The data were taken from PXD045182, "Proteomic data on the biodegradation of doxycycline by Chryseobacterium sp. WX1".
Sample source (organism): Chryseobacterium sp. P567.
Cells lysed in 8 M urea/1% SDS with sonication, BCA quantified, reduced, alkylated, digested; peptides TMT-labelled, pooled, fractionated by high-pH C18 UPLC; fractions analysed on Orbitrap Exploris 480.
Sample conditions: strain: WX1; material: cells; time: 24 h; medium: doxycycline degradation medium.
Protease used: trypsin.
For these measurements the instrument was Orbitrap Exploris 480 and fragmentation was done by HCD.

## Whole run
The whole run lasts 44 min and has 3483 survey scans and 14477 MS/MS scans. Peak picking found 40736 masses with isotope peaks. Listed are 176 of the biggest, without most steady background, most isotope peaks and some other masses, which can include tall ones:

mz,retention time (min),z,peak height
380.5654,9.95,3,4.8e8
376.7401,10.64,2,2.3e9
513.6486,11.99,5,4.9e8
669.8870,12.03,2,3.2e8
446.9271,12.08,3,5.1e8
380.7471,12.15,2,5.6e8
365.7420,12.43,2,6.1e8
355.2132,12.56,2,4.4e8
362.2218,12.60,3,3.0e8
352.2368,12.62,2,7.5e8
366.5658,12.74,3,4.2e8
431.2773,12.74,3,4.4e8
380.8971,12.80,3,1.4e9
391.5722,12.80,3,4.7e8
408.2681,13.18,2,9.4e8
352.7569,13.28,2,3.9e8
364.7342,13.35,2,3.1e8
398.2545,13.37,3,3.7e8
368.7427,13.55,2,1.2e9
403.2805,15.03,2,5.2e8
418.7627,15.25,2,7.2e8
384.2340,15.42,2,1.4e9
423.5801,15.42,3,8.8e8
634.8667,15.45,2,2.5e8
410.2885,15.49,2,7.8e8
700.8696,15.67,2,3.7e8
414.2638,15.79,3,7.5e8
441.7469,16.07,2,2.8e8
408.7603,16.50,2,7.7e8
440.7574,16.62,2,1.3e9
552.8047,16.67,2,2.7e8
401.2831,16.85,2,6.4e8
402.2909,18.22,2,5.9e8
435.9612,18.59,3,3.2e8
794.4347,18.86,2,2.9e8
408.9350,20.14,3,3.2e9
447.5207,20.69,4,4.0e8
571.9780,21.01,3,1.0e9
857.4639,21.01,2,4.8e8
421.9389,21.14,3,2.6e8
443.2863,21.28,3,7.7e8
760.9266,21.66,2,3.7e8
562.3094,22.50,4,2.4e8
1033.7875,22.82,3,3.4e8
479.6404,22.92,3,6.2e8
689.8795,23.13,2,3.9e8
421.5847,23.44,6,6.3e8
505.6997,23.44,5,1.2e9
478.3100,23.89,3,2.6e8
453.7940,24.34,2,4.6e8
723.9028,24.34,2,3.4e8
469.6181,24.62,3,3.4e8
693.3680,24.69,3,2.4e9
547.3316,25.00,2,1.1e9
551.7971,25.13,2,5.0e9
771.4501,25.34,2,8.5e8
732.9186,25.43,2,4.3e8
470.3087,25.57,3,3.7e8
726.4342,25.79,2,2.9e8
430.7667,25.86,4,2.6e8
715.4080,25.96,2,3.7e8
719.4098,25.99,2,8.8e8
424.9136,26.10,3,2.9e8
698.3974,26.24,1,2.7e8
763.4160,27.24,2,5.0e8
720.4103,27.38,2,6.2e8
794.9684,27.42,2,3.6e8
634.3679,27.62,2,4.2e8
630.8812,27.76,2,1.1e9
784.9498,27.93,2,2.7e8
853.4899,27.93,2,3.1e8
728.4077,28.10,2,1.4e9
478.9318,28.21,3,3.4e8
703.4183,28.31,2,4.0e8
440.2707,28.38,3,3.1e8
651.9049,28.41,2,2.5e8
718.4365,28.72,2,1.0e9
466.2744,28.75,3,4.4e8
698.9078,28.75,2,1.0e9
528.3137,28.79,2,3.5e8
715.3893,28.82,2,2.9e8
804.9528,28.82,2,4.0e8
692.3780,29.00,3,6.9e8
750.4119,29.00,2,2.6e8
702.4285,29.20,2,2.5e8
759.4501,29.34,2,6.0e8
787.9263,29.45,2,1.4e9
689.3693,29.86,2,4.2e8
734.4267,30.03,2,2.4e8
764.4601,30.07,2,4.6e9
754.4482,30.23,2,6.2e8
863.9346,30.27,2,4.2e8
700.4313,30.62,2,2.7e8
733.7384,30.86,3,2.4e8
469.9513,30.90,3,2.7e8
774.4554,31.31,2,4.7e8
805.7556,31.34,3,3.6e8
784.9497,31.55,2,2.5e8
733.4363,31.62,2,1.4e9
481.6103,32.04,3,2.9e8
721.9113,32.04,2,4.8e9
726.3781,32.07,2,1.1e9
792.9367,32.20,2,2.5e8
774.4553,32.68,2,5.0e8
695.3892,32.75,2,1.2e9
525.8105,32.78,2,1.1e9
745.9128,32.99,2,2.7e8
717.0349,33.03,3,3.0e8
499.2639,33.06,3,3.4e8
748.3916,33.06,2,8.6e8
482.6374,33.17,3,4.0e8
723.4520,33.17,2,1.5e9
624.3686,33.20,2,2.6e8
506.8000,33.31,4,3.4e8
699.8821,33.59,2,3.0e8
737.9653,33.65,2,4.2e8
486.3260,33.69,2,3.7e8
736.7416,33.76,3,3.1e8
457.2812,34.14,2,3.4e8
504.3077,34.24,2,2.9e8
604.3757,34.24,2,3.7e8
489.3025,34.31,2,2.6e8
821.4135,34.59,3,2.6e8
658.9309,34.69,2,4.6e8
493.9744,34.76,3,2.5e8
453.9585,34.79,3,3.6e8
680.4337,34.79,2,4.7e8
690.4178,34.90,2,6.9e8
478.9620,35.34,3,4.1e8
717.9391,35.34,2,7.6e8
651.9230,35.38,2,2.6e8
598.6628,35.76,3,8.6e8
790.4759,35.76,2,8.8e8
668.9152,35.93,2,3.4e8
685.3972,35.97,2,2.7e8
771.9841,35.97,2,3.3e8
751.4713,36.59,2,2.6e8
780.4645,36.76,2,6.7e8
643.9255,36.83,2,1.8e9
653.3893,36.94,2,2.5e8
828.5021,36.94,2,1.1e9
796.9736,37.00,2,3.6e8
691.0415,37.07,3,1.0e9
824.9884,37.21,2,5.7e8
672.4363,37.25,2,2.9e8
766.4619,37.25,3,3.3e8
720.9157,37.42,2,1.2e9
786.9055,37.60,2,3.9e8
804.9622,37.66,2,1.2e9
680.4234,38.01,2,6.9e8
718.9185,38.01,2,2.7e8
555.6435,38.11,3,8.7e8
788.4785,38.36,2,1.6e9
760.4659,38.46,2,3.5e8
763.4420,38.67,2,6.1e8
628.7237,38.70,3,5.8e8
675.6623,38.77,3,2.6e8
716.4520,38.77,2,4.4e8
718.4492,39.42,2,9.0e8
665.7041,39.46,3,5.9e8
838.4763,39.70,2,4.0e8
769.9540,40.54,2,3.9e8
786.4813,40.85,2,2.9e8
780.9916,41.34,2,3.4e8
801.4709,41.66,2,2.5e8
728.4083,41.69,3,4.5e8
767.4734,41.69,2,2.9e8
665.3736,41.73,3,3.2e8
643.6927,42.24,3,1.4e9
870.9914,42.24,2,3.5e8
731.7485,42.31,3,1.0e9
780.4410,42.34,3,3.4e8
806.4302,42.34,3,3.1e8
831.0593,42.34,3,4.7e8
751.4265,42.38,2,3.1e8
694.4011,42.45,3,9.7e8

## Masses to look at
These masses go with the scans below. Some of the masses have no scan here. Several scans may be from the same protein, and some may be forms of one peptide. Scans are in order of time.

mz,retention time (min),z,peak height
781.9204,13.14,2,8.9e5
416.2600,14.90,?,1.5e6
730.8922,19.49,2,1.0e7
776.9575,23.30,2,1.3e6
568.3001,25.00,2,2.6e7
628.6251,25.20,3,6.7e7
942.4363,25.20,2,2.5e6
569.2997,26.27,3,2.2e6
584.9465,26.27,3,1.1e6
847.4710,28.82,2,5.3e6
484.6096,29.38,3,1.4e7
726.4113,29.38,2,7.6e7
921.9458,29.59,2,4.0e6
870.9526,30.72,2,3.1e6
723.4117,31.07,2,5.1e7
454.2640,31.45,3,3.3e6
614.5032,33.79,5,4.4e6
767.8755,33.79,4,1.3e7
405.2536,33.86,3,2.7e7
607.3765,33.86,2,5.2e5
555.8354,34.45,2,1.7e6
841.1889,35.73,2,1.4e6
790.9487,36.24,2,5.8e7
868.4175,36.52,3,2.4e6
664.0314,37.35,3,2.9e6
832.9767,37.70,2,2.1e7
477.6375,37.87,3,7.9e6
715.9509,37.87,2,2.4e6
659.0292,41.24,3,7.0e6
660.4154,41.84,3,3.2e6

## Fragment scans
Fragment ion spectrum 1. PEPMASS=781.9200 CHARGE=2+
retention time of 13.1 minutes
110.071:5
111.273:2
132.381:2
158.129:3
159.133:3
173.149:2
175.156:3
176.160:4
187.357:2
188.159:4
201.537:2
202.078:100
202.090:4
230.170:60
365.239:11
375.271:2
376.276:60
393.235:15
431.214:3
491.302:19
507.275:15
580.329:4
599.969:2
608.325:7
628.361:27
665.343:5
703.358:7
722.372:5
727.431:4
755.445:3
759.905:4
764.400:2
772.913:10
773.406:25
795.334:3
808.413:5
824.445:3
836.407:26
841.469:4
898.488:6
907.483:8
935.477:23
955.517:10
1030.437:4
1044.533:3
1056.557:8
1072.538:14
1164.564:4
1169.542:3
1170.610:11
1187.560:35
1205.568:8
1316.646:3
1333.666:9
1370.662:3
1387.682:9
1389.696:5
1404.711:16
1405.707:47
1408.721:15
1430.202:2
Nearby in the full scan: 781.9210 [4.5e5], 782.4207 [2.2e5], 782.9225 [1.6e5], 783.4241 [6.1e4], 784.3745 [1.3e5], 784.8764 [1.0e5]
Peptide matches:
1. [TMT6plex]-YNTGGNVHDK[TMT6plex] [very strong]
From: Tricorn protease homolog (EU348_13715, A0A411DP80, Chryseobacterium indologenes)
Peak assignments:
m/z 376.276: y1
m/z 491.302: y2
m/z 628.361: y3
m/z 727.431: y4
m/z 841.469: y5
m/z 898.488: y6
m/z 955.517: y7
m/z 1056.557: y8
m/z 1170.610: y9
m/z 393.235: b1
m/z 507.275: b2
m/z 608.325: b3
m/z 665.343: b4
m/z 722.372: b5
m/z 836.407: b6
m/z 935.477: b7
m/z 1072.538: b8
m/z 1187.560: b9
m/z 824.445: y5-NH3
m/z 1169.542: b9-H2O
m/z 365.239: a1
m/z 580.329: a3
m/z 808.413: a6
m/z 907.483: a7
m/z 772.913: precursor-H2O^2
m/z 773.406: precursor-NH3^2
m/z 110.071: H immonium
m/z 230.170: cleaved tag

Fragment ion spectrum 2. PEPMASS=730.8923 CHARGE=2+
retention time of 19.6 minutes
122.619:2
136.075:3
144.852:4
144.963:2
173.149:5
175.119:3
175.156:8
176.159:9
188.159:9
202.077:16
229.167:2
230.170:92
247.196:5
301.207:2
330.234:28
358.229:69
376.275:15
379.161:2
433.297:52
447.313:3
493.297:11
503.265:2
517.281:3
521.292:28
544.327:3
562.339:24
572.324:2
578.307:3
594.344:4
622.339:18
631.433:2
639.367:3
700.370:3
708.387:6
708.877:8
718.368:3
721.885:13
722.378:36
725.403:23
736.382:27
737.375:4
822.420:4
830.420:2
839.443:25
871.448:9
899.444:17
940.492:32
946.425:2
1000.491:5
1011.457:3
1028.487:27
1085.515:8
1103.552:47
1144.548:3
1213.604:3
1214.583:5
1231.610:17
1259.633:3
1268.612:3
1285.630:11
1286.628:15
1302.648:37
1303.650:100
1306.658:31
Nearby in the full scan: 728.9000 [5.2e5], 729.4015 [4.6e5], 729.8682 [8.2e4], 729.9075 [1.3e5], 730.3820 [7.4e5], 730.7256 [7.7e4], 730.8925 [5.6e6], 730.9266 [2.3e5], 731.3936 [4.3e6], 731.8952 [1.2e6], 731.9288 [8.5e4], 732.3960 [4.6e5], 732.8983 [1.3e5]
Peptide matches:
1. [TMT6plex]-QYTNYEGK[TMT6plex] [very strong]
From: Tricorn protease homolog (EU348_13715, A0A411DP80, Chryseobacterium indologenes)
Peak assignments:
m/z 376.275: y1
m/z 433.297: y2
m/z 562.339: y3
m/z 725.403: y4
m/z 839.443: y5
m/z 940.492: y6
m/z 1103.552: y7
m/z 358.229: b1
m/z 521.292: b2
m/z 622.339: b3
m/z 736.382: b4
m/z 899.444: b5
m/z 1028.487: b6
m/z 1085.515: b7
m/z 544.327: y3-H2O
m/z 822.420: y5-NH3
m/z 718.368: b4-H2O
m/z 1011.457: b6-NH3
m/z 330.234: a1
m/z 493.297: a2
m/z 594.344: a3
m/z 708.387: a4
m/z 871.448: a5
m/z 1000.491: a6
m/z 721.885: precursor-H2O^2
m/z 722.378: precursor-NH3^2
m/z 379.161: internal-YTN
m/z 136.075: Y immonium
m/z 230.170: cleaved tag

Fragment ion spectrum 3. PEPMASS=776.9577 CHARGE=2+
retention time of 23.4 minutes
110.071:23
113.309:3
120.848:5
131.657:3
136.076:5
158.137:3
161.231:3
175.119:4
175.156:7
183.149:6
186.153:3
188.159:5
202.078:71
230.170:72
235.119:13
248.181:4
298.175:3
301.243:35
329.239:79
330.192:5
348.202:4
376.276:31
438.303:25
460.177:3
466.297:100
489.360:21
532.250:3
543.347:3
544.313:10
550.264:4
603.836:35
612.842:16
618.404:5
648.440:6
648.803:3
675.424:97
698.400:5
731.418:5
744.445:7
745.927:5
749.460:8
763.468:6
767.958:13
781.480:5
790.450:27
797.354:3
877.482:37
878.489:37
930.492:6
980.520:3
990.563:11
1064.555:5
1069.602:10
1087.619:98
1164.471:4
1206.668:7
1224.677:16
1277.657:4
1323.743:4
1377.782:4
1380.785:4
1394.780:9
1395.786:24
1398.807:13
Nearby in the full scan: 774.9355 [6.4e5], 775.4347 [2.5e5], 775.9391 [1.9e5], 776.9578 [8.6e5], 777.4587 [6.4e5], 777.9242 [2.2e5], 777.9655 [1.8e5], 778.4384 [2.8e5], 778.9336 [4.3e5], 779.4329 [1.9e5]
Peptide matches:
1. [TMT6plex]-VHPISN[Deamidated]GELK[TMT6plex] [very strong]
From: Tricorn protease homolog (EU348_13715, A0A411DP80, Chryseobacterium indologenes)
Peak assignments:
m/z 376.276: y1
m/z 489.360: y2
m/z 618.404: y3
m/z 675.424: y4
m/z 790.450: y5
m/z 877.482: y6
m/z 990.563: y7
m/z 1087.619: y8
m/z 544.313: y8^2
m/z 1224.677: y9
m/z 612.842: y9^2
m/z 329.239: b1
m/z 466.297: b2
m/z 763.468: b5
m/z 878.489: b6
m/z 1064.555: b8
m/z 1069.602: y8-H2O
m/z 1206.668: y9-H2O
m/z 603.836: y9-H2O^2
m/z 301.243: a1
m/z 438.303: a2
m/z 767.958: precursor-H2O^2
m/z 235.119: internal-HP
m/z 298.175: internal-PIS
m/z 348.202: internal-HPI
m/z 110.071: H immonium
m/z 230.170: cleaved tag

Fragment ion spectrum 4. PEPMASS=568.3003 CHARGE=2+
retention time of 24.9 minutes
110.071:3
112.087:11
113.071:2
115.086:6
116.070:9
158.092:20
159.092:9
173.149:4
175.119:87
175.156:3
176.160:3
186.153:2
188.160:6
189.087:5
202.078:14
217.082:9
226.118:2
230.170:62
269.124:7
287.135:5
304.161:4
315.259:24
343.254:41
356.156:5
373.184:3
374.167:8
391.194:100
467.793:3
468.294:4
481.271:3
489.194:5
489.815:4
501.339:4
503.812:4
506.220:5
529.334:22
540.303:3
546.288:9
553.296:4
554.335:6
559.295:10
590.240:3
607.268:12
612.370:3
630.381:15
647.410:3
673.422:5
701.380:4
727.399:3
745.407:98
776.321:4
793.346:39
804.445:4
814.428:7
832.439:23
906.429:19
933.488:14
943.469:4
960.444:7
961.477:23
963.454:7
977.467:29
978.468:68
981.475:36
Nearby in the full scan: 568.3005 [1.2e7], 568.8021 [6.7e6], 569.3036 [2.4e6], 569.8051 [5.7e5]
Peptide matches:
1. [TMT6plex]-LWTDSER [very strong]
From: DUF1572 domain-containing protein (AOB46_08470, A0A0N0ZVZ8, Chryseobacterium indologenes)
Peak assignments:
m/z 175.119: y1
m/z 304.161: y2
m/z 391.194: y3
m/z 506.220: y4
m/z 607.268: y5
m/z 793.346: y6
m/z 343.254: b1
m/z 529.334: b2
m/z 630.381: b3
m/z 745.407: b4
m/z 832.439: b5
m/z 961.477: b6
m/z 158.092: y1-NH3
m/z 287.135: y2-NH3
m/z 373.184: y3-H2O
m/z 374.167: y3-NH3
m/z 489.194: y4-NH3
m/z 590.240: y5-NH3
m/z 776.321: y6-NH3
m/z 612.370: b3-H2O
m/z 727.399: b4-H2O
m/z 814.428: b5-H2O
m/z 943.469: b6-H2O
m/z 315.259: a1
m/z 501.339: a2
m/z 804.445: a5
m/z 933.488: a6
m/z 559.295: precursor-H2O^2
m/z 189.087: internal-TD-CO
m/z 217.082: internal-TD
m/z 112.087: R-NH3 immonium
m/z 159.092: W immonium
m/z 230.170: cleaved tag

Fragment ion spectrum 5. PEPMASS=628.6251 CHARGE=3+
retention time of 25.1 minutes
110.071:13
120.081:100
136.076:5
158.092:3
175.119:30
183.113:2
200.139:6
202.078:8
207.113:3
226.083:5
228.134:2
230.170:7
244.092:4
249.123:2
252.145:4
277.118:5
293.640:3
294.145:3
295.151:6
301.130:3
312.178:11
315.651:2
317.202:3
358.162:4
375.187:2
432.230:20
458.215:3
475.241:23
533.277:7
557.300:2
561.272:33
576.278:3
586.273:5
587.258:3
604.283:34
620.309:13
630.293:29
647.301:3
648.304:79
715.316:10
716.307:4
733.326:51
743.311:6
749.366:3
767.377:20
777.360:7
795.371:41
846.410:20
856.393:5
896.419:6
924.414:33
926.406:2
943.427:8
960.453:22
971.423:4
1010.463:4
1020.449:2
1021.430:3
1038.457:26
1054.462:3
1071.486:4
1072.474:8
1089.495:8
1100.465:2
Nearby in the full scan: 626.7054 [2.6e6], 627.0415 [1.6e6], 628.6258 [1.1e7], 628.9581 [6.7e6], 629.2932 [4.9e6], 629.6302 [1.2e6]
Peptide matches:
1. [TMT6plex]-SDESFENLEEYHR [very strong]
From: Uncharacterized protein (EU348_19125, A0A411DS15, Chryseobacterium indologenes)
Peak assignments:
m/z 175.119: y1
m/z 312.178: y2
m/z 475.241: y3
m/z 604.283: y4
m/z 733.326: y5
m/z 846.410: y6
m/z 960.453: y7
m/z 1089.495: y8
m/z 317.202: b1
m/z 432.230: b2
m/z 561.272: b3
m/z 648.304: b4
m/z 795.371: b5
m/z 924.414: b6
m/z 1038.457: b7
m/z 158.092: y1-NH3
m/z 295.151: y2-NH3
m/z 458.215: y3-NH3
m/z 586.273: y4-H2O
m/z 587.258: y4-NH3
m/z 293.640: y4-H2O^2
m/z 715.316: y5-H2O
m/z 358.162: y5-H2O^2
m/z 943.427: y7-NH3
m/z 1071.486: y8-H2O
m/z 1072.474: y8-NH3
m/z 630.293: b4-H2O
m/z 777.360: b5-H2O
m/z 1020.449: b7-H2O
m/z 1021.430: b7-NH3
m/z 533.277: a3
m/z 620.309: a4
m/z 767.377: a5
m/z 896.419: a6
m/z 1010.463: a7
m/z 200.139: internal-NL-CO
m/z 226.083: internal-EN-H2O
m/z 228.134: internal-NL
m/z 244.092: internal-EN
m/z 249.123: internal-FE-CO
m/z 277.118: internal-FE
m/z 301.130: internal-YH
m/z 110.071: H immonium
m/z 120.081: F immonium
m/z 136.076: Y immonium
m/z 230.170: cleaved tag

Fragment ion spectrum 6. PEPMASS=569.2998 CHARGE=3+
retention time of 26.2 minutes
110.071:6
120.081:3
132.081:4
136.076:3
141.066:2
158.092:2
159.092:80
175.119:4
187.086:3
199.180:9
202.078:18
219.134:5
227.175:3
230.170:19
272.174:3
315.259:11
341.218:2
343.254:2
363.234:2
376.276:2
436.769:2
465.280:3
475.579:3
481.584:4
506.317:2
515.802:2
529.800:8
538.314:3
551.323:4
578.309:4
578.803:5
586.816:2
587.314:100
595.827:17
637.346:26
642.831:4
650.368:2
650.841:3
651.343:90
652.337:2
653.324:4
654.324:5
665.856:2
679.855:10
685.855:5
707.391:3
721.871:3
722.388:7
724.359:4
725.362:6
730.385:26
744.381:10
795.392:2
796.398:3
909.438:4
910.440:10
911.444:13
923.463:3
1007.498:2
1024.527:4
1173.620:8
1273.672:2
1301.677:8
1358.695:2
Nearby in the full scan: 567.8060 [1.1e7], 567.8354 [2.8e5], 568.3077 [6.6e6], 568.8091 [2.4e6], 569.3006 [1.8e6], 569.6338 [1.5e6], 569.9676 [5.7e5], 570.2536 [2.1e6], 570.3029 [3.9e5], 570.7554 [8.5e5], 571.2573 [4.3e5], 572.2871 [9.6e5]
Peptide matches:
1. RK[TMT6plex]PNFGEDQWIS [very strong]
From: 1,4-dihydroxy-2-naphthoyl-CoA synthase (menB, A0A1Z3W0P2, Chryseobacterium indologenes)
Peak assignments:
m/z 219.134: y2
m/z 363.234: b4^2
m/z 436.769: b5^2
m/z 465.280: b6^2
m/z 529.800: b7^2
m/z 1173.620: b8
m/z 587.314: b8^2
m/z 1301.677: b9
m/z 651.343: b9^2
m/z 744.381: b10^2
m/z 578.309: b8-H2O^2
m/z 578.803: b8-NH3^2
m/z 642.831: b9-NH3^2
m/z 120.081: F immonium
m/z 159.092: W immonium
m/z 230.170: cleaved tag

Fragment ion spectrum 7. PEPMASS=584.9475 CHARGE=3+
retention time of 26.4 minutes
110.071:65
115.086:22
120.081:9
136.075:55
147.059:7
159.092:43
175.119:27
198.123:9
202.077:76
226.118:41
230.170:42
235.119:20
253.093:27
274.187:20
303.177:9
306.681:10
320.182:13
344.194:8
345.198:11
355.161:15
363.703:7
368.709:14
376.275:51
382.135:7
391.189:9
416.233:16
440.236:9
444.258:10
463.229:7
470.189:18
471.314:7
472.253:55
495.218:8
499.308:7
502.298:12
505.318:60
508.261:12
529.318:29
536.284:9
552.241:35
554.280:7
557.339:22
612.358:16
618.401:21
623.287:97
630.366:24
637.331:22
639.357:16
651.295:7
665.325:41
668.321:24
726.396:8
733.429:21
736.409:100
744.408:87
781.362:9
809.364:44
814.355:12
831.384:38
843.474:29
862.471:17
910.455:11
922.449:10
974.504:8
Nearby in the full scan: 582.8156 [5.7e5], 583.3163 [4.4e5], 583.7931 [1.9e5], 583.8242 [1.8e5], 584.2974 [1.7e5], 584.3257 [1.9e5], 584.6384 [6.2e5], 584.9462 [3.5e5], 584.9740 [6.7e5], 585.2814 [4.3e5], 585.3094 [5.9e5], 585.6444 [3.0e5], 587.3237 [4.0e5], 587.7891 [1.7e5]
Peptide matches:
1. [TMT6plex]-YDDWIYNNHQR [very strong]
From: Tricorn protease homolog (EU348_13715, A0A411DP80, Chryseobacterium indologenes)
Peak assignments:
m/z 175.119: y1
m/z 303.177: y2
m/z 440.236: y3
m/z 554.280: y4
m/z 668.321: y5
m/z 831.384: y6
m/z 508.261: b2
m/z 623.287: b3
m/z 809.364: b4
m/z 922.449: b5
m/z 651.295: y5-NH3
m/z 814.355: y6-NH3
m/z 110.071: H immonium
m/z 136.075: Y immonium
m/z 159.092: W immonium
m/z 230.170: cleaved tag

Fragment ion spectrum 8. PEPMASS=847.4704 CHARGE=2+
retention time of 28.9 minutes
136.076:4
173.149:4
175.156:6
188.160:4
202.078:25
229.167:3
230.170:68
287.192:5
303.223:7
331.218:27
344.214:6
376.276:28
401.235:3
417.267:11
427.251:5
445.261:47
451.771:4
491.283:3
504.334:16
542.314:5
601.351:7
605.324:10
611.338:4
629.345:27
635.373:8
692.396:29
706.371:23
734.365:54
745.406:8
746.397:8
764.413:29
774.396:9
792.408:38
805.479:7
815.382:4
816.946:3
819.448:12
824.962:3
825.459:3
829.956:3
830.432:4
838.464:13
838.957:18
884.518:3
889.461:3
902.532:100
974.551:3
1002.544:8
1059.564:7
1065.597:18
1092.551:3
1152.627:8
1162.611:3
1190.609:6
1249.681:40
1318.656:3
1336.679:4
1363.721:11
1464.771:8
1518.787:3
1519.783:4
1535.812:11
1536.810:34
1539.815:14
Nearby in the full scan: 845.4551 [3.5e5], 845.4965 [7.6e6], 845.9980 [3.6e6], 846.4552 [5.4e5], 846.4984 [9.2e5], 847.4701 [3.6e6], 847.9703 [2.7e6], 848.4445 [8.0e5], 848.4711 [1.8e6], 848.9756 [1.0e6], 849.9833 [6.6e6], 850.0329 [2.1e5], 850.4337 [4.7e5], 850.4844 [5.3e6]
Peptide matches:
1. [TMT6plex]-TNPSYPLGMQK[TMT6plex] [very strong]
From: Tricorn protease homolog (EU348_13715, A0A411DP80, Chryseobacterium indologenes)
Peak assignments:
m/z 376.276: y1
m/z 504.334: y2
m/z 635.373: y3
m/z 692.396: y4
m/z 805.479: y5
m/z 902.532: y6
m/z 451.771: y6^2
m/z 1065.597: y7
m/z 1152.627: y8
m/z 1249.681: y9
m/z 1363.721: y10
m/z 331.218: b1
m/z 445.261: b2
m/z 542.314: b3
m/z 629.345: b4
m/z 792.408: b5
m/z 889.461: b6
m/z 1002.544: b7
m/z 1059.564: b8
m/z 1190.609: b9
m/z 1318.656: b10
m/z 427.251: b2-H2O
m/z 611.338: b4-H2O
m/z 774.396: b5-H2O
m/z 303.223: a1
m/z 417.267: a2
m/z 601.351: a4
m/z 764.413: a5
m/z 974.551: a7
m/z 1162.611: a9
m/z 838.464: precursor-H2O^2
m/z 838.957: precursor-NH3^2
m/z 136.076: Y immonium
m/z 230.170: cleaved tag

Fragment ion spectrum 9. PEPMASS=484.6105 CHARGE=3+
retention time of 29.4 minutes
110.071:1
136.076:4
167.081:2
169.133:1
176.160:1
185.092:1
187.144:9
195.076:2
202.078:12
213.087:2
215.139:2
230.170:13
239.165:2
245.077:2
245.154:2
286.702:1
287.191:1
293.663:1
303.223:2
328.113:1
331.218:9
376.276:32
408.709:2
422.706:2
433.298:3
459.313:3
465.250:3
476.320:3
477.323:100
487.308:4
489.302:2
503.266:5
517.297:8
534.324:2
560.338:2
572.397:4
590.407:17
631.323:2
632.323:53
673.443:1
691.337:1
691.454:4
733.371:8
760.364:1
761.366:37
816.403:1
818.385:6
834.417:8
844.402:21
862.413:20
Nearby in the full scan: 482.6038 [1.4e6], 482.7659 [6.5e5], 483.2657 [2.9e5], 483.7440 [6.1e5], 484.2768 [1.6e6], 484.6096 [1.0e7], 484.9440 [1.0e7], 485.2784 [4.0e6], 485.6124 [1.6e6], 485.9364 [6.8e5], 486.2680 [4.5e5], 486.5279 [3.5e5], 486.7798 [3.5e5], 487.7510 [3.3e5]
Peptide matches:
1. [TMT6plex]-TWDETITK[TMT6plex] [very strong]
From: Cytokinin riboside 5'-monophosphate phosphoribohydrolase (AOB46_08045, A0A0N0IWQ6, Chryseobacterium indologenes)
Peak assignments:
m/z 376.276: y1
m/z 477.323: y2
m/z 239.165: y2^2
m/z 590.407: y3
m/z 691.454: y4
m/z 331.218: b1
m/z 517.297: b2
m/z 632.323: b3
m/z 761.366: b4
m/z 862.413: b5
m/z 459.313: y2-H2O
m/z 572.397: y3-H2O
m/z 286.702: y3-H2O^2
m/z 287.191: y3-NH3^2
m/z 673.443: y4-H2O
m/z 844.402: b5-H2O
m/z 303.223: a1
m/z 489.302: a2
m/z 733.371: a4
m/z 834.417: a5
m/z 187.144: internal-TI-CO
m/z 215.139: internal-TI
m/z 245.077: internal-DE
m/z 230.170: cleaved tag

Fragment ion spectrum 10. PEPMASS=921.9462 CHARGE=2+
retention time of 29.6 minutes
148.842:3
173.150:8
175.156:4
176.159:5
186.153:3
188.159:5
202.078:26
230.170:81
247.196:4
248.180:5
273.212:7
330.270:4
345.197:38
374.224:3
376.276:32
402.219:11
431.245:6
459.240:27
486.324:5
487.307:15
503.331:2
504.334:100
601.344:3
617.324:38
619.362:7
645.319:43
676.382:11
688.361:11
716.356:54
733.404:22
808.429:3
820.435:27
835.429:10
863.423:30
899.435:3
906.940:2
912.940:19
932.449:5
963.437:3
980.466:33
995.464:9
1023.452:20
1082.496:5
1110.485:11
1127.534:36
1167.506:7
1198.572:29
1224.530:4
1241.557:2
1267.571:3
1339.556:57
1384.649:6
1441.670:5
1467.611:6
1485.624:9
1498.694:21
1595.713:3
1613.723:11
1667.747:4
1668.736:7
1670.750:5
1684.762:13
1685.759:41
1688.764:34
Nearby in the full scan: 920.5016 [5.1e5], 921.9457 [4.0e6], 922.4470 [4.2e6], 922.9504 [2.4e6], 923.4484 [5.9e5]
Peptide matches:
1. [TMT6plex]-DGGWAFC[Carbamidomethyl]SGGDQK[TMT6plex] [very strong]
From: 1,4-dihydroxy-2-naphthoyl-CoA synthase (menB, A0A1Z3W0P2, Chryseobacterium indologenes)
Peak assignments:
m/z 376.276: y1
m/z 504.334: y2
m/z 619.362: y3
m/z 676.382: y4
m/z 733.404: y5
m/z 820.435: y6
m/z 980.466: y7
m/z 1127.534: y8
m/z 1198.572: y9
m/z 1384.649: y10
m/z 1441.670: y11
m/z 1498.694: y12
m/z 345.197: b1
m/z 402.219: b2
m/z 459.240: b3
m/z 645.319: b4
m/z 716.356: b5
m/z 863.423: b6
m/z 1023.452: b7
m/z 1110.485: b8
m/z 1167.506: b9
m/z 1224.530: b10
m/z 1339.556: b11
m/z 1467.611: b12
m/z 486.324: y2-H2O
m/z 487.307: y2-NH3
m/z 963.437: y7-NH3
m/z 374.224: a2
m/z 431.245: a3
m/z 617.324: a4
m/z 688.361: a5
m/z 835.429: a6
m/z 995.464: a7
m/z 1082.496: a8
m/z 912.940: precursor-H2O^2
m/z 230.170: cleaved tag

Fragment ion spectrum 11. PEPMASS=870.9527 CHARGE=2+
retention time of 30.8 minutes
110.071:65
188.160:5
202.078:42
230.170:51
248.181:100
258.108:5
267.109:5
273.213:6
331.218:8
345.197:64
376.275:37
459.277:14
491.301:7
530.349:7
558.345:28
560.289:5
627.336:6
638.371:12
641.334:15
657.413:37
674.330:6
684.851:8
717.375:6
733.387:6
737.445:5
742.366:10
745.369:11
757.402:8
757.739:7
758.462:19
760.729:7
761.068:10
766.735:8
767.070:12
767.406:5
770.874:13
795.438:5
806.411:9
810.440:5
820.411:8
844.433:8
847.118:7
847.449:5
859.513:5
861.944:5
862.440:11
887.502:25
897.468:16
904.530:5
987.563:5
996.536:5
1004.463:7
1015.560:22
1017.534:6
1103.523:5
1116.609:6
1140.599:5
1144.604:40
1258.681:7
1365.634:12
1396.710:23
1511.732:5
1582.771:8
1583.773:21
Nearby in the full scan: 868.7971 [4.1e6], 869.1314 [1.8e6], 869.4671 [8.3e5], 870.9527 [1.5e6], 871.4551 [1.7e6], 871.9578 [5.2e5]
Peptide matches:
1. [TMT6plex]-N[Deamidated]SQNAVC[Carbamidomethyl]VFDK[TMT6plex] [very strong]
From: tRNA-2-methylthio-N(6)-dimethylallyladenosine synthase (miaB, A0AAD0Z154, Chryseobacterium indologenes)
Peak assignments:
m/z 376.275: y1
m/z 491.301: y2
m/z 638.371: y3
m/z 737.445: y4
m/z 897.468: y5
m/z 996.536: y6
m/z 1396.710: y10
m/z 345.197: b1
m/z 560.289: b3
m/z 674.330: b4
m/z 745.369: b5
m/z 844.433: b6
m/z 1004.463: b7
m/z 1103.523: b8
m/z 1365.634: b10
m/z 717.375: a5
m/z 861.944: precursor-H2O^2
m/z 862.440: precursor-NH3^2
m/z 230.170: cleaved tag

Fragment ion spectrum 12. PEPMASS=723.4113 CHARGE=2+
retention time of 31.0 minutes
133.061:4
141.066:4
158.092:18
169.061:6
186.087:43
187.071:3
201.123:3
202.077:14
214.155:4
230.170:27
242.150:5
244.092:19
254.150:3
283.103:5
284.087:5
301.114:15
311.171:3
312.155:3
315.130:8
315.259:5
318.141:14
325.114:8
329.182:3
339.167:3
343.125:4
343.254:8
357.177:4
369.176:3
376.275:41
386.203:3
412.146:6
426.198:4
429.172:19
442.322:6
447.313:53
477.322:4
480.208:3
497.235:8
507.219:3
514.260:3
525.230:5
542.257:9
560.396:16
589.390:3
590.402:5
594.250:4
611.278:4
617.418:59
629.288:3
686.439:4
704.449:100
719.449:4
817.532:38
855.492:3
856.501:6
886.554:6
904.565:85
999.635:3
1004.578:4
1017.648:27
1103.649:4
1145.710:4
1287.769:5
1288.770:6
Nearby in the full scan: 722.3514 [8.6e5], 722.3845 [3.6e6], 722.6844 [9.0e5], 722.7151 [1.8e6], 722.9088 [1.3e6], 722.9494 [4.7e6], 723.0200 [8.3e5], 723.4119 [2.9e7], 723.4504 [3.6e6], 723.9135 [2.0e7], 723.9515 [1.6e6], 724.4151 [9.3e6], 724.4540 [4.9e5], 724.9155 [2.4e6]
Peptide matches:
1. NADQLSLSGLAK[TMT6plex] [very strong]
From: Dihydrolipoamide acetyltransferase component of pyruvate dehydrogenase complex (EG352_04380, A0AAD0YYC0, Chryseobacterium indologenes)
Peak assignments:
m/z 376.275: y1
m/z 447.313: y2
m/z 560.396: y3
m/z 617.418: y4
m/z 704.449: y5
m/z 817.532: y6
m/z 904.565: y7
m/z 1017.648: y8
m/z 1145.710: y9
m/z 186.087: b2
m/z 301.114: b3
m/z 429.172: b4
m/z 542.257: b5
m/z 629.288: b6
m/z 686.439: y5-H2O
m/z 886.554: y7-H2O
m/z 999.635: y8-H2O
m/z 169.061: b2-NH3
m/z 283.103: b3-H2O
m/z 284.087: b3-NH3
m/z 412.146: b4-NH3
m/z 525.230: b5-NH3
m/z 611.278: b6-H2O
m/z 158.092: a2
m/z 514.260: a5
m/z 187.071: internal-AD
m/z 201.123: internal-LS
m/z 214.155: internal-QL-CO
m/z 242.150: internal-QL
m/z 244.092: internal-DQ
m/z 311.171: internal-QLS-H2O
m/z 315.130: internal-ADQ
m/z 329.182: internal-QLS
m/z 357.177: internal-DQL
m/z 230.170: cleaved tag

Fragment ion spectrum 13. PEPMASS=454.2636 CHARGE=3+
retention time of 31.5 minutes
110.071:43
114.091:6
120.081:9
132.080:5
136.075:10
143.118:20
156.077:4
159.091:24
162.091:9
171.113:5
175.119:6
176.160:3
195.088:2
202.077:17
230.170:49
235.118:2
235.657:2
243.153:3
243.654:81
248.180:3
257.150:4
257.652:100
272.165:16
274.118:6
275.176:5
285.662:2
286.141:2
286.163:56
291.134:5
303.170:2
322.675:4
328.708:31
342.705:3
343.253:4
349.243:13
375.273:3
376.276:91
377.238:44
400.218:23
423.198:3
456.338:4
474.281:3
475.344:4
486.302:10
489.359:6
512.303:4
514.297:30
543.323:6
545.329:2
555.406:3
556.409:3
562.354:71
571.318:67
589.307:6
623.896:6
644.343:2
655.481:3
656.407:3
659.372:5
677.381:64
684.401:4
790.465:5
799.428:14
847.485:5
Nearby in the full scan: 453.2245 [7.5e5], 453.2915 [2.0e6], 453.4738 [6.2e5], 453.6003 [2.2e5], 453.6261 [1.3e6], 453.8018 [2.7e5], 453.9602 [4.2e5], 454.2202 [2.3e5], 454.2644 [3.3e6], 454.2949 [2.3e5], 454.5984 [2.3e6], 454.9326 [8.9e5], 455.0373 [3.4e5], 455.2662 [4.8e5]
Peptide matches:
1. [TMT6plex]-FHGIDWK[TMT6plex] [very strong]
From: Tricorn protease homolog (EU348_13715, A0A411DP80, Chryseobacterium indologenes)
Peak assignments:
m/z 376.276: y1
m/z 562.354: y2
m/z 677.381: y3
m/z 790.465: y4
m/z 847.485: y5
m/z 377.238: b1
m/z 514.297: b2
m/z 257.652: b2^2
m/z 571.318: b3
m/z 286.163: b3^2
m/z 684.401: b4
m/z 342.705: b4^2
m/z 799.428: b5
m/z 400.218: b5^2
m/z 545.329: y2-NH3
m/z 659.372: y3-H2O
m/z 349.243: a1
m/z 486.302: a2
m/z 543.323: a3
m/z 656.407: a4
m/z 143.118: internal-GI-CO
m/z 171.113: internal-GI
m/z 195.088: internal-HG
m/z 286.141: internal-GID
m/z 423.198: internal-HGID
m/z 110.071: H immonium
m/z 120.081: F immonium
m/z 159.091: W immonium
m/z 230.170: cleaved tag

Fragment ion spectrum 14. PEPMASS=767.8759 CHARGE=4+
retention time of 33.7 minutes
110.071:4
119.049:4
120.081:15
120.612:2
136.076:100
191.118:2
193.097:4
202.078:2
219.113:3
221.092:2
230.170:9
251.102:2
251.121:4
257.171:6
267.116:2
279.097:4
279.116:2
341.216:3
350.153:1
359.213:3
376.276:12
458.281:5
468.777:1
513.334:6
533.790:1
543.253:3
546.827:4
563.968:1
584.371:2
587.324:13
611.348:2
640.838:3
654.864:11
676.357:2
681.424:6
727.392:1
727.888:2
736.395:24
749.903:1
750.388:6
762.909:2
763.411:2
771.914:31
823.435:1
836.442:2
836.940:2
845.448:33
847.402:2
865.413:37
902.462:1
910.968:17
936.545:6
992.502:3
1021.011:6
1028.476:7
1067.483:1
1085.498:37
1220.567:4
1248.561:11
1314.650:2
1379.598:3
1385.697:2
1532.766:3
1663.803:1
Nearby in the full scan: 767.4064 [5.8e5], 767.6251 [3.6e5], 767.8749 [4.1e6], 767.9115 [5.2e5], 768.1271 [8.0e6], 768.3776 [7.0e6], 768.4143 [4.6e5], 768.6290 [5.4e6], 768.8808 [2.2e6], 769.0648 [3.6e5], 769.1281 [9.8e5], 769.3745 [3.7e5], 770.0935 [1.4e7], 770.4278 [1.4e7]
Peptide matches:
1. [TMT6plex]-EVEYDYGYMFAYSERPGTPAHK[TMT6plex] [very strong]
From: tRNA-2-methylthio-N(6)-dimethylallyladenosine synthase (miaB, A0AAD0Z154, Chryseobacterium indologenes)
Peak assignments:
m/z 376.276: y1
m/z 513.334: y2
m/z 257.171: y2^2
m/z 584.371: y3
m/z 681.424: y4
m/z 341.216: y4^2
m/z 936.545: y7
m/z 468.777: y7^2
m/z 546.827: y8^2
m/z 611.348: y9^2
m/z 654.864: y10^2
m/z 736.395: y11^2
m/z 771.914: y12^2
m/z 845.448: y13^2
m/z 563.968: y13^3
m/z 910.968: y14^2
m/z 992.502: y15^2
m/z 1021.011: y16^2
m/z 359.213: b1
m/z 458.281: b2
m/z 587.324: b3
m/z 750.388: b4
m/z 865.413: b5
m/z 1028.476: b6
m/z 1085.498: b7
m/z 1248.561: b8
m/z 1379.598: b9
m/z 727.392: y11-H2O^2
m/z 727.888: y11-NH3^2
m/z 762.909: y12-H2O^2
m/z 836.442: y13-H2O^2
m/z 836.940: y13-NH3^2
m/z 902.462: y14-NH3^2
m/z 847.402: b5-H2O
m/z 1067.483: b7-H2O
m/z 1220.567: a8
m/z 191.118: internal-FA-CO
m/z 193.097: internal-YG-CO
m/z 219.113: internal-FA
m/z 221.092: internal-YG
m/z 251.102: internal-YS
m/z 251.121: internal-MF-CO
m/z 279.097: internal-YD
m/z 279.116: internal-MF
m/z 350.153: internal-MFA
m/z 110.071: H immonium
m/z 120.081: F immonium
m/z 136.076: Y immonium
m/z 230.170: cleaved tag
m/z 763.411: y12-H2O^2 iso1

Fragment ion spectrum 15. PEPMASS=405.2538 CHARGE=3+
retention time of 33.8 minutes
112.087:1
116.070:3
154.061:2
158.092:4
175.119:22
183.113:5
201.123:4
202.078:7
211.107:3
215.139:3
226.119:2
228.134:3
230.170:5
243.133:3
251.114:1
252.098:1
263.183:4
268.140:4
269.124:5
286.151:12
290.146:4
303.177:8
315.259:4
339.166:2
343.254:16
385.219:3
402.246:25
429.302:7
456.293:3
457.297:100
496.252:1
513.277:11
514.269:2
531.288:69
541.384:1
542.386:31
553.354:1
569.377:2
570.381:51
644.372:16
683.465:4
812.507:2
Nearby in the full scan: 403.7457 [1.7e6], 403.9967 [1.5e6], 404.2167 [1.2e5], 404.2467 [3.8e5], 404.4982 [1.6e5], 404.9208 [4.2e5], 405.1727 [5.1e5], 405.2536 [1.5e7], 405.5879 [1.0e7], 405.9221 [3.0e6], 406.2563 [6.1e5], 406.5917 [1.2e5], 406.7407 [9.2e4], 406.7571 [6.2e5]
Peptide matches:
1. [TMT6plex]-LNILEVQR [very strong]
From: 1,4-dihydroxy-2-naphthoyl-CoA synthase (menB, A0A1Z3W0P2, Chryseobacterium indologenes)
Peak assignments:
m/z 175.119: y1
m/z 303.177: y2
m/z 402.246: y3
m/z 531.288: y4
m/z 644.372: y5
m/z 343.254: b1
m/z 457.297: b2
m/z 570.381: b3
m/z 683.465: b4
m/z 812.507: b5
m/z 158.092: y1-NH3
m/z 286.151: y2-NH3
m/z 385.219: y3-NH3
m/z 513.277: y4-H2O
m/z 553.354: b3-NH3
m/z 315.259: a1
m/z 429.302: a2
m/z 542.386: a3
m/z 215.139: internal-LE-CO
m/z 228.134: internal-NI
m/z 243.133: internal-LE
m/z 112.087: R-NH3 immonium
m/z 230.170: cleaved tag

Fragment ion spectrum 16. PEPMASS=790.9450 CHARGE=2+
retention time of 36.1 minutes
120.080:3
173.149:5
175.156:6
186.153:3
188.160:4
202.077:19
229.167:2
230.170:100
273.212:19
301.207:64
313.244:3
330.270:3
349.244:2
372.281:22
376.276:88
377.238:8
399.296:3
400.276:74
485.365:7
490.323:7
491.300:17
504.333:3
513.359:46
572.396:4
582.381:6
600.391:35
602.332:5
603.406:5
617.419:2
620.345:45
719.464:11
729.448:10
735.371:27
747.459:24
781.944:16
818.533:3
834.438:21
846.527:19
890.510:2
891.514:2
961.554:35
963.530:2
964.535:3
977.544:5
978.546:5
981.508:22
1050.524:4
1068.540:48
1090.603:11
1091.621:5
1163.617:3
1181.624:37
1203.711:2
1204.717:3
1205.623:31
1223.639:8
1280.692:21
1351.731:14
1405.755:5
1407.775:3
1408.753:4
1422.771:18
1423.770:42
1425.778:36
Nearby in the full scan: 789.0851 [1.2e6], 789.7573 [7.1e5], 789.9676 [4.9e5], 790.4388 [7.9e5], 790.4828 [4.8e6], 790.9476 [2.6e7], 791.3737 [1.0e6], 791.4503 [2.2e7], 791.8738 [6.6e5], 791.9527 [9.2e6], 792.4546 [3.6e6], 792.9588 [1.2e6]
Peptide matches:
1. [TMT6plex]-AVLSFVDEDK[TMT6plex] [strong]
From: Uncharacterized protein (EU348_19125, A0A411DS15, Chryseobacterium indologenes)
Peak assignments:
m/z 376.276: y1
m/z 491.300: y2
m/z 620.345: y3
m/z 735.371: y4
m/z 834.438: y5
m/z 981.508: y6
m/z 1068.540: y7
m/z 1181.624: y8
m/z 1280.692: y9
m/z 301.207: b1
m/z 400.276: b2
m/z 513.359: b3
m/z 600.391: b4
m/z 747.459: b5
m/z 846.527: b6
m/z 961.554: b7
m/z 1090.603: b8
m/z 1205.623: b9
m/z 602.332: y3-H2O
m/z 1050.524: y7-H2O
m/z 1163.617: y8-H2O
m/z 582.381: b4-H2O
m/z 729.448: b5-H2O
m/z 273.212: a1
m/z 372.281: a2
m/z 485.365: a3
m/z 572.396: a4
m/z 719.464: a5
m/z 818.533: a6
m/z 781.944: precursor-H2O^2
m/z 120.080: F immonium
m/z 230.170: cleaved tag
Apparently also in the isolation window: [TMT6plex]-FIISSGELQK[TMT6plex] (2+, m/z 790.48): b2 490.323, y2 504.333, b3 603.406, y3 617.419, y6 890.510, b7 963.530, y7 977.544, y9 1203.711

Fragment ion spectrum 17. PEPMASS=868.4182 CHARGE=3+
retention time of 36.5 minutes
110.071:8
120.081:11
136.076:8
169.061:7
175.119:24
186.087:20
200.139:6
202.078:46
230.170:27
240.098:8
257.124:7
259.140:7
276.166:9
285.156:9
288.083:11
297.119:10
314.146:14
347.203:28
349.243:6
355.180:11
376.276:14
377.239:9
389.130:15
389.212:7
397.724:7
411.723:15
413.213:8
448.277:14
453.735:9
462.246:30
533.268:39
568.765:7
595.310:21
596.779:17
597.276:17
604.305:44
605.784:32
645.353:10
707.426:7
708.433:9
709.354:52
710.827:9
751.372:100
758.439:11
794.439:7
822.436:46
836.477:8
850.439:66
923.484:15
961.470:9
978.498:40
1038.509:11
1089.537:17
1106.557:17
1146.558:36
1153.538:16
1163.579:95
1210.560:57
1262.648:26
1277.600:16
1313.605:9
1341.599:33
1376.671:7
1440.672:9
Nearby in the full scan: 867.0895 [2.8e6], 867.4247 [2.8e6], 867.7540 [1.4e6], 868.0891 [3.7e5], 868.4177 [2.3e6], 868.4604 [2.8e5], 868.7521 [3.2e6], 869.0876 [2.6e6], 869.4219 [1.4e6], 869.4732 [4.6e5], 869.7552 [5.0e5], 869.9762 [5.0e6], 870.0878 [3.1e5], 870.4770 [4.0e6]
Peptide matches:
1. [TMT6plex]-FAM[Oxidation]NLTDDGMVGQQVFAGEATR [very strong]
From: 1,4-dihydroxy-2-naphthoyl-CoA synthase (menB, A0A1Z3W0P2, Chryseobacterium indologenes)
Peak assignments:
m/z 175.119: y1
m/z 276.166: y2
m/z 347.203: y3
m/z 533.268: y5
m/z 604.305: y6
m/z 751.372: y7
m/z 850.439: y8
m/z 978.498: y9
m/z 1106.557: y10
m/z 1163.579: y11
m/z 1262.648: y12
m/z 377.239: b1
m/z 448.277: b2
m/z 595.310: b3
m/z 709.354: b4
m/z 822.436: b5
m/z 923.484: b6
m/z 1038.509: b7
m/z 1153.538: b8
m/z 1210.560: b9
m/z 1341.599: b10
m/z 1440.672: b11
m/z 259.140: y2-NH3
m/z 961.470: y9-NH3
m/z 1089.537: y10-NH3
m/z 1146.558: y11-NH3
m/z 1376.671: y13-NH3
m/z 645.353: b4-CH4SO
m/z 758.439: b5-CH4SO
m/z 1277.600: b10-CH4SO
m/z 349.243: a1
m/z 794.439: a5
m/z 1313.605: a10
m/z 186.087: internal-GQ
m/z 257.124: internal-QQ
m/z 285.156: internal-VGQ
m/z 288.083: internal-DDG
m/z 314.146: internal-GQQ
m/z 389.130: internal-TDDG
m/z 413.213: internal-VGQQ
m/z 120.081: F immonium
m/z 230.170: cleaved tag

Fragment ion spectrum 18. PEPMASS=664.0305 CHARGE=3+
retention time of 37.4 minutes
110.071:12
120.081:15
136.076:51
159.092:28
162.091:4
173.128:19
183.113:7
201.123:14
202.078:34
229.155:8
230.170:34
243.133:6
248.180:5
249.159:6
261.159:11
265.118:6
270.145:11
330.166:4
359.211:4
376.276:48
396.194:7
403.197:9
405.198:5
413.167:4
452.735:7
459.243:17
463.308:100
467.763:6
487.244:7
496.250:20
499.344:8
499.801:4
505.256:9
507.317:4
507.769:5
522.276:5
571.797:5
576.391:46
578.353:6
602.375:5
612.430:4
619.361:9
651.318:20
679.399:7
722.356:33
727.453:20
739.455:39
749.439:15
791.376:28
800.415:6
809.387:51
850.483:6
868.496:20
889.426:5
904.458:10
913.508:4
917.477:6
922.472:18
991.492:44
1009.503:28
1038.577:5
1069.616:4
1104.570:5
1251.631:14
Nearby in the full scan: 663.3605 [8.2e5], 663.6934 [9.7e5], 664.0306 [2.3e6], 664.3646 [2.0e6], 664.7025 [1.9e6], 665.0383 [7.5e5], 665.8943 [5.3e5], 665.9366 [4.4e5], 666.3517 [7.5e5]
Peptide matches:
1. [TMT6plex]-EYEASISIEYLSK[TMT6plex] [very strong]
From: Deoxynucleoside kinase (EG352_06320, A0A1Z3W270, Chryseobacterium indologenes)
Peak assignments:
m/z 376.276: y1
m/z 463.308: y2
m/z 576.391: y3
m/z 739.455: y4
m/z 868.496: y5
m/z 359.211: b1
m/z 522.276: b2
m/z 651.318: b3
m/z 722.356: b4
m/z 809.387: b5
m/z 922.472: b6
m/z 1009.503: b7
m/z 1251.631: b9
m/z 850.483: y5-H2O
m/z 791.376: b5-H2O
m/z 904.458: b6-H2O
m/z 991.492: b7-H2O
m/z 1104.570: b8-H2O
m/z 173.128: internal-SI-CO
m/z 183.113: internal-SI-H2O
m/z 201.123: internal-SI
m/z 243.133: internal-IE
m/z 330.166: internal-SIE
m/z 136.076: Y immonium
m/z 230.170: cleaved tag

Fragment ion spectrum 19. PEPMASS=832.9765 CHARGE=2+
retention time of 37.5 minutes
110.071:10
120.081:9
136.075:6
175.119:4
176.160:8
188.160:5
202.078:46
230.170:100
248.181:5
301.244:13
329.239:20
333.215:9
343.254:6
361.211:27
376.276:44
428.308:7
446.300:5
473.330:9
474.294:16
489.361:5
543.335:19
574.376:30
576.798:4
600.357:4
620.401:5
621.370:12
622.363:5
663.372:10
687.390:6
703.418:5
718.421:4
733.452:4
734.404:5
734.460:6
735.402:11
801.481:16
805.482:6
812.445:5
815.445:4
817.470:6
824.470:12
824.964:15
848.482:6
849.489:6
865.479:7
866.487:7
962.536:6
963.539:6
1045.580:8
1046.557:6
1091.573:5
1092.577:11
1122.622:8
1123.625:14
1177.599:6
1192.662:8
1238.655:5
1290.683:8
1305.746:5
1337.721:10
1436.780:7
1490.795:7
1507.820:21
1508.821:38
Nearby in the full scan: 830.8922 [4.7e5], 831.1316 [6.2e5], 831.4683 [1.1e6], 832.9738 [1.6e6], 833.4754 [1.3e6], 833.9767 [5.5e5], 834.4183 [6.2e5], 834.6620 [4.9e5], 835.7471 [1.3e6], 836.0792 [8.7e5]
Peptide matches:
1. [TMT6plex]-VVDGSLGGMMLK[TMT6plex] [very strong]
From: Dihydrolipoamide acetyltransferase component of pyruvate dehydrogenase complex (EG352_04380, A0AAD0YYC0, Chryseobacterium indologenes)
Peak assignments:
m/z 376.276: y1
m/z 489.361: y2
m/z 620.401: y3
m/z 865.479: y6
m/z 1122.622: y9
m/z 329.239: b1
m/z 428.308: b2
m/z 543.335: b3
m/z 600.357: b4
m/z 687.390: b5
m/z 301.244: a1
m/z 824.470: precursor-NH3^2
m/z 230.170: cleaved tag
m/z 866.487: y6 iso1

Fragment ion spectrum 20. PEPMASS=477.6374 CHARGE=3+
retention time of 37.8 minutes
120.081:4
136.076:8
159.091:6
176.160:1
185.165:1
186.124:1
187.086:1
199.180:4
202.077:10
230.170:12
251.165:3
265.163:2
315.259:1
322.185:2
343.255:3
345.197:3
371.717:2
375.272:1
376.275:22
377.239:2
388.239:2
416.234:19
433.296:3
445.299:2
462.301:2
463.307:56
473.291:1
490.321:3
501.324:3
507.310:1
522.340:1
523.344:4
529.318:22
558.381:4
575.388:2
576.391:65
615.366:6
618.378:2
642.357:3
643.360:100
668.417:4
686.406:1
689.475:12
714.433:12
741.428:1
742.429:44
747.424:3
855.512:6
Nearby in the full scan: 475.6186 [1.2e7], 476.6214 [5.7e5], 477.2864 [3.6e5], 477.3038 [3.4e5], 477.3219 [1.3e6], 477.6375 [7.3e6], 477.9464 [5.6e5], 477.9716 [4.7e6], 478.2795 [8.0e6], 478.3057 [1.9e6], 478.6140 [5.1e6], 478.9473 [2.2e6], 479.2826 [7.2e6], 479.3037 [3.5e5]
Peptide matches:
1. [TMT6plex]-DAINVILSK[TMT6plex] [very strong]
From: tRNA-2-methylthio-N(6)-dimethylallyladenosine synthase (miaB, A0AAD0Z154, Chryseobacterium indologenes)
Peak assignments:
m/z 376.275: y1
m/z 463.307: y2
m/z 576.391: y3
m/z 689.475: y4
m/z 345.197: b1
m/z 416.234: b2
m/z 529.318: b3
m/z 643.360: b4
m/z 742.429: b5
m/z 855.512: b6
m/z 445.299: y2-H2O
m/z 558.381: y3-H2O
m/z 388.239: a2
m/z 501.324: a3
m/z 615.366: a4
m/z 714.433: a5
m/z 230.170: cleaved tag

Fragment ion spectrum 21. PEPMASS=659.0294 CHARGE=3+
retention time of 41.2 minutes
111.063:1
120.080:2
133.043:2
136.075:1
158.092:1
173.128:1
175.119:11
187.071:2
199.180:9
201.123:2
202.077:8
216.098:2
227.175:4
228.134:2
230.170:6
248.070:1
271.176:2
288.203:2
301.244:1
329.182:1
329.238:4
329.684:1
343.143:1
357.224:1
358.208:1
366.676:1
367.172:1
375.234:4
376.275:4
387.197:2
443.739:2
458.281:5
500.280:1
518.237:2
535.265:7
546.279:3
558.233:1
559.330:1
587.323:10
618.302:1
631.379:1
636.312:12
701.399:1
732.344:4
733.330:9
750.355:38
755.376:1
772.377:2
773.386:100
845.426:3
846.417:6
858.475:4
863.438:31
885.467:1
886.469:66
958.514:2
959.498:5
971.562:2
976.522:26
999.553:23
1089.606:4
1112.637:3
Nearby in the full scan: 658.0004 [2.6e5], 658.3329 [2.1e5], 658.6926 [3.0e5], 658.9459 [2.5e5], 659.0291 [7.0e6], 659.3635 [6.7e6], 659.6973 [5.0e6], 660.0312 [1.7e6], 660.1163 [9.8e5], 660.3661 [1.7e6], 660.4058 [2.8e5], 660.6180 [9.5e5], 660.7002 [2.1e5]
Peptide matches:
1. [TMT6plex]-VEEADLILLNTC[Carbamidomethyl]SIR [very strong]
From: tRNA-2-methylthio-N(6)-dimethylallyladenosine synthase (miaB, A0AAD0Z154, Chryseobacterium indologenes)
Peak assignments:
m/z 175.119: y1
m/z 288.203: y2
m/z 375.234: y3
m/z 535.265: y4
m/z 636.312: y5
m/z 750.355: y6
m/z 863.438: y7
m/z 976.522: y8
m/z 1089.606: y9
m/z 329.238: b1
m/z 458.281: b2
m/z 587.323: b3
m/z 773.386: b5
m/z 886.469: b6
m/z 999.553: b7
m/z 1112.637: b8
m/z 158.092: y1-NH3
m/z 271.176: y2-NH3
m/z 357.224: y3-H2O
m/z 358.208: y3-NH3
m/z 518.237: y4-NH3
m/z 618.302: y5-H2O
m/z 732.344: y6-H2O
m/z 733.330: y6-NH3
m/z 366.676: y6-H2O^2
m/z 367.172: y6-NH3^2
m/z 845.426: y7-H2O
m/z 846.417: y7-NH3
m/z 958.514: y8-H2O
m/z 959.498: y8-NH3
m/z 755.376: b5-H2O
m/z 301.244: a1
m/z 559.330: a3
m/z 858.475: a6
m/z 971.562: a7
m/z 173.128: internal-SI-CO
m/z 187.071: internal-AD
m/z 199.180: internal-LI-CO
m/z 201.123: internal-SI
m/z 216.098: internal-NT
m/z 227.175: internal-LI
m/z 228.134: internal-LN
m/z 248.070: internal-C[Carbamidomethyl]S
m/z 329.182: internal-LNT
m/z 133.043: C(cam) immonium
m/z 230.170: cleaved tag

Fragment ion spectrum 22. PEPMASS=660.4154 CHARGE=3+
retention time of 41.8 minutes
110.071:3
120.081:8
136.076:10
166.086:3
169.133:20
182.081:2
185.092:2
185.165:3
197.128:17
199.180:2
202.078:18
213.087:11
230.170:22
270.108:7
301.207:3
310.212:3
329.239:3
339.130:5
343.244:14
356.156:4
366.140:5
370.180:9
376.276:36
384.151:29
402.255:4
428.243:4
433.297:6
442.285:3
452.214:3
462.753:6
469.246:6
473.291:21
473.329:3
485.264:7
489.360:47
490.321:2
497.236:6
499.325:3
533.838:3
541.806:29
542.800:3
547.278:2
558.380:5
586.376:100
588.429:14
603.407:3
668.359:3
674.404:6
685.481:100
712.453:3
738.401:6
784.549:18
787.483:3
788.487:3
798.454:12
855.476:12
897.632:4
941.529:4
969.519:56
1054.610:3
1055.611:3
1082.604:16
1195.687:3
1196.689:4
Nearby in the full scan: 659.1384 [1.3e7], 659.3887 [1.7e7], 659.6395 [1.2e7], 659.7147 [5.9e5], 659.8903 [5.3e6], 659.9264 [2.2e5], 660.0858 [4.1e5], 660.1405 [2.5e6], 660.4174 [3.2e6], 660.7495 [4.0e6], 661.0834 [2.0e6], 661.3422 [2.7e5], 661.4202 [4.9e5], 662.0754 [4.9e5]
Peptide matches:
1. [TMT6plex]-ATALPDGNLIVPVIK[TMT6plex] [very strong]
From: Dihydrolipoamide acetyltransferase component of pyruvate dehydrogenase complex (EG352_04380, A0AAD0YYC0, Chryseobacterium indologenes)
Peak assignments:
m/z 376.276: y1
m/z 489.360: y2
m/z 588.429: y3
m/z 685.481: y4
m/z 343.244: y4^2
m/z 784.549: y5
m/z 897.632: y6
m/z 301.207: b1
m/z 402.255: b2
m/z 473.291: b3
m/z 586.376: b4
m/z 798.454: b6
m/z 855.476: b7
m/z 969.519: b8
m/z 1082.604: b9
m/z 1195.687: b10
m/z 558.380: a4
m/z 941.529: a8
m/z 1054.610: a9
m/z 169.133: internal-VP-CO
m/z 185.092: internal-PD-CO
m/z 197.128: internal-VP
m/z 213.087: internal-PD
m/z 270.108: internal-PDG
m/z 310.212: internal-IVP
m/z 384.151: internal-PDGN
m/z 497.236: internal-PDGNL
m/z 230.170: cleaved tag
m/z 1055.611: a9 iso1
m/z 1196.689: b10 iso1

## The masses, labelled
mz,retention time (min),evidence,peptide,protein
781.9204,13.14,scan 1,[TMT6plex]-YNTGGNVHDK[TMT6plex],Tricorn protease homolog (A0A411DP80)
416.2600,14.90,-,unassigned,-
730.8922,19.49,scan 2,[TMT6plex]-QYTNYEGK[TMT6plex],Tricorn protease homolog (A0A411DP80)
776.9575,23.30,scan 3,[TMT6plex]-VHPISN[Deamidated]GELK[TMT6plex],Tricorn protease homolog (A0A411DP80)
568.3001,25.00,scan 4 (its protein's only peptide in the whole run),[TMT6plex]-LWTDSER,DUF1572 domain-containing protein (A0A0N0ZVZ8) (rests on one peptide)
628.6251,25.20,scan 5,[TMT6plex]-SDESFENLEEYHR,Uncharacterized protein (A0A411DS15)
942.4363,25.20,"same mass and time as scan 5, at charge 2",[TMT6plex]-SDESFENLEEYHR,Uncharacterized protein (A0A411DS15)
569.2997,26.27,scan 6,RK[TMT6plex]PNFGEDQWIS,menB
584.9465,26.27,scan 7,[TMT6plex]-YDDWIYNNHQR,Tricorn protease homolog (A0A411DP80)
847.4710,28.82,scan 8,[TMT6plex]-TNPSYPLGMQK[TMT6plex],Tricorn protease homolog (A0A411DP80)
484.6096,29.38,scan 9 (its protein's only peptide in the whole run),[TMT6plex]-TWDETITK[TMT6plex],Cytokinin riboside 5'-monophosphate phosphoribohydrolase (A0A0N0IWQ6) (rests on one peptide)
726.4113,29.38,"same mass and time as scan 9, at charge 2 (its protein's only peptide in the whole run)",[TMT6plex]-TWDETITK[TMT6plex],Cytokinin riboside 5'-monophosphate phosphoribohydrolase (A0A0N0IWQ6) (rests on one peptide)
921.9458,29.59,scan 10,[TMT6plex]-DGGWAFC[Carbamidomethyl]SGGDQK[TMT6plex],menB
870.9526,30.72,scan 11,[TMT6plex]-N[Deamidated]SQNAVC[Carbamidomethyl]VFDK[TMT6plex],miaB
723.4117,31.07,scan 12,NADQLSLSGLAK[TMT6plex],Dihydrolipoamide acetyltransferase component of pyruvate dehydrogenase complex (A0AAD0YYC0)
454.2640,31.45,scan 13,[TMT6plex]-FHGIDWK[TMT6plex],Tricorn protease homolog (A0A411DP80)
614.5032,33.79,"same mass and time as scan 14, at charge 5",[TMT6plex]-EVEYDYGYMFAYSERPGTPAHK[TMT6plex],miaB
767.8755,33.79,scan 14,[TMT6plex]-EVEYDYGYMFAYSERPGTPAHK[TMT6plex],miaB
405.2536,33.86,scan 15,[TMT6plex]-LNILEVQR,menB
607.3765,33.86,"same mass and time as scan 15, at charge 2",[TMT6plex]-LNILEVQR,menB
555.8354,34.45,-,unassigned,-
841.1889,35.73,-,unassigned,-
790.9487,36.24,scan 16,[TMT6plex]-AVLSFVDEDK[TMT6plex],Uncharacterized protein (A0A411DS15)
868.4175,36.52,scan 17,[TMT6plex]-FAM[Oxidation]NLTDDGMVGQQVFAGEATR,menB
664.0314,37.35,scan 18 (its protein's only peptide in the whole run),[TMT6plex]-EYEASISIEYLSK[TMT6plex],Deoxynucleoside kinase (A0A1Z3W270) (rests on one peptide)
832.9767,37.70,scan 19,[TMT6plex]-VVDGSLGGMMLK[TMT6plex],Dihydrolipoamide acetyltransferase component of pyruvate dehydrogenase complex (A0AAD0YYC0)
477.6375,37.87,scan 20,[TMT6plex]-DAINVILSK[TMT6plex],miaB
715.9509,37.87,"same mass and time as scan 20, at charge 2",[TMT6plex]-DAINVILSK[TMT6plex],miaB
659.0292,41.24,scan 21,[TMT6plex]-VEEADLILLNTC[Carbamidomethyl]SIR,miaB
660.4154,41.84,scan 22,[TMT6plex]-ATALPDGNLIVPVIK[TMT6plex],Dihydrolipoamide acetyltransferase component of pyruvate dehydrogenase complex (A0AAD0YYC0)

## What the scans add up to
- Scans 1, 2, 3, 7, 8 and 13: 6 peptides of Tricorn protease homolog (EU348_13715, A0A411DP80, Chryseobacterium indologenes). These scans cover residues 203-210, 500-510, 705-711, 842-851, 855-865 and 910-919 of its 1056 residues.
- Scans 5 and 16: 2 peptides of Uncharacterized protein (EU348_19125, A0A411DS15, Chryseobacterium indologenes). These scans cover residues 183-192 and 348-360 of its 492 residues.
- Scans 6, 10, 15 and 17: 4 peptides of 1,4-dihydroxy-2-naphthoyl-CoA synthase (menB, A0A1Z3W0P2, Chryseobacterium indologenes). These scans cover residues 70-82, 98-105, 227-248 and 267-278 of its 278 residues.
- Scans 11, 14, 20 and 21: 4 peptides of tRNA-2-methylthio-N(6)-dimethylallyladenosine synthase (miaB, A0AAD0Z154, Chryseobacterium indologenes). These scans cover residues 59-73, 144-152, 362-383 and 440-450 of its 478 residues.
- Scans 12, 19 and 22: 3 peptides of Dihydrolipoamide acetyltransferase component of pyruvate dehydrogenase complex (EG352_04380, A0AAD0YYC0, Chryseobacterium indologenes). These scans cover residues 298-324 and 409-420 of its 435 residues.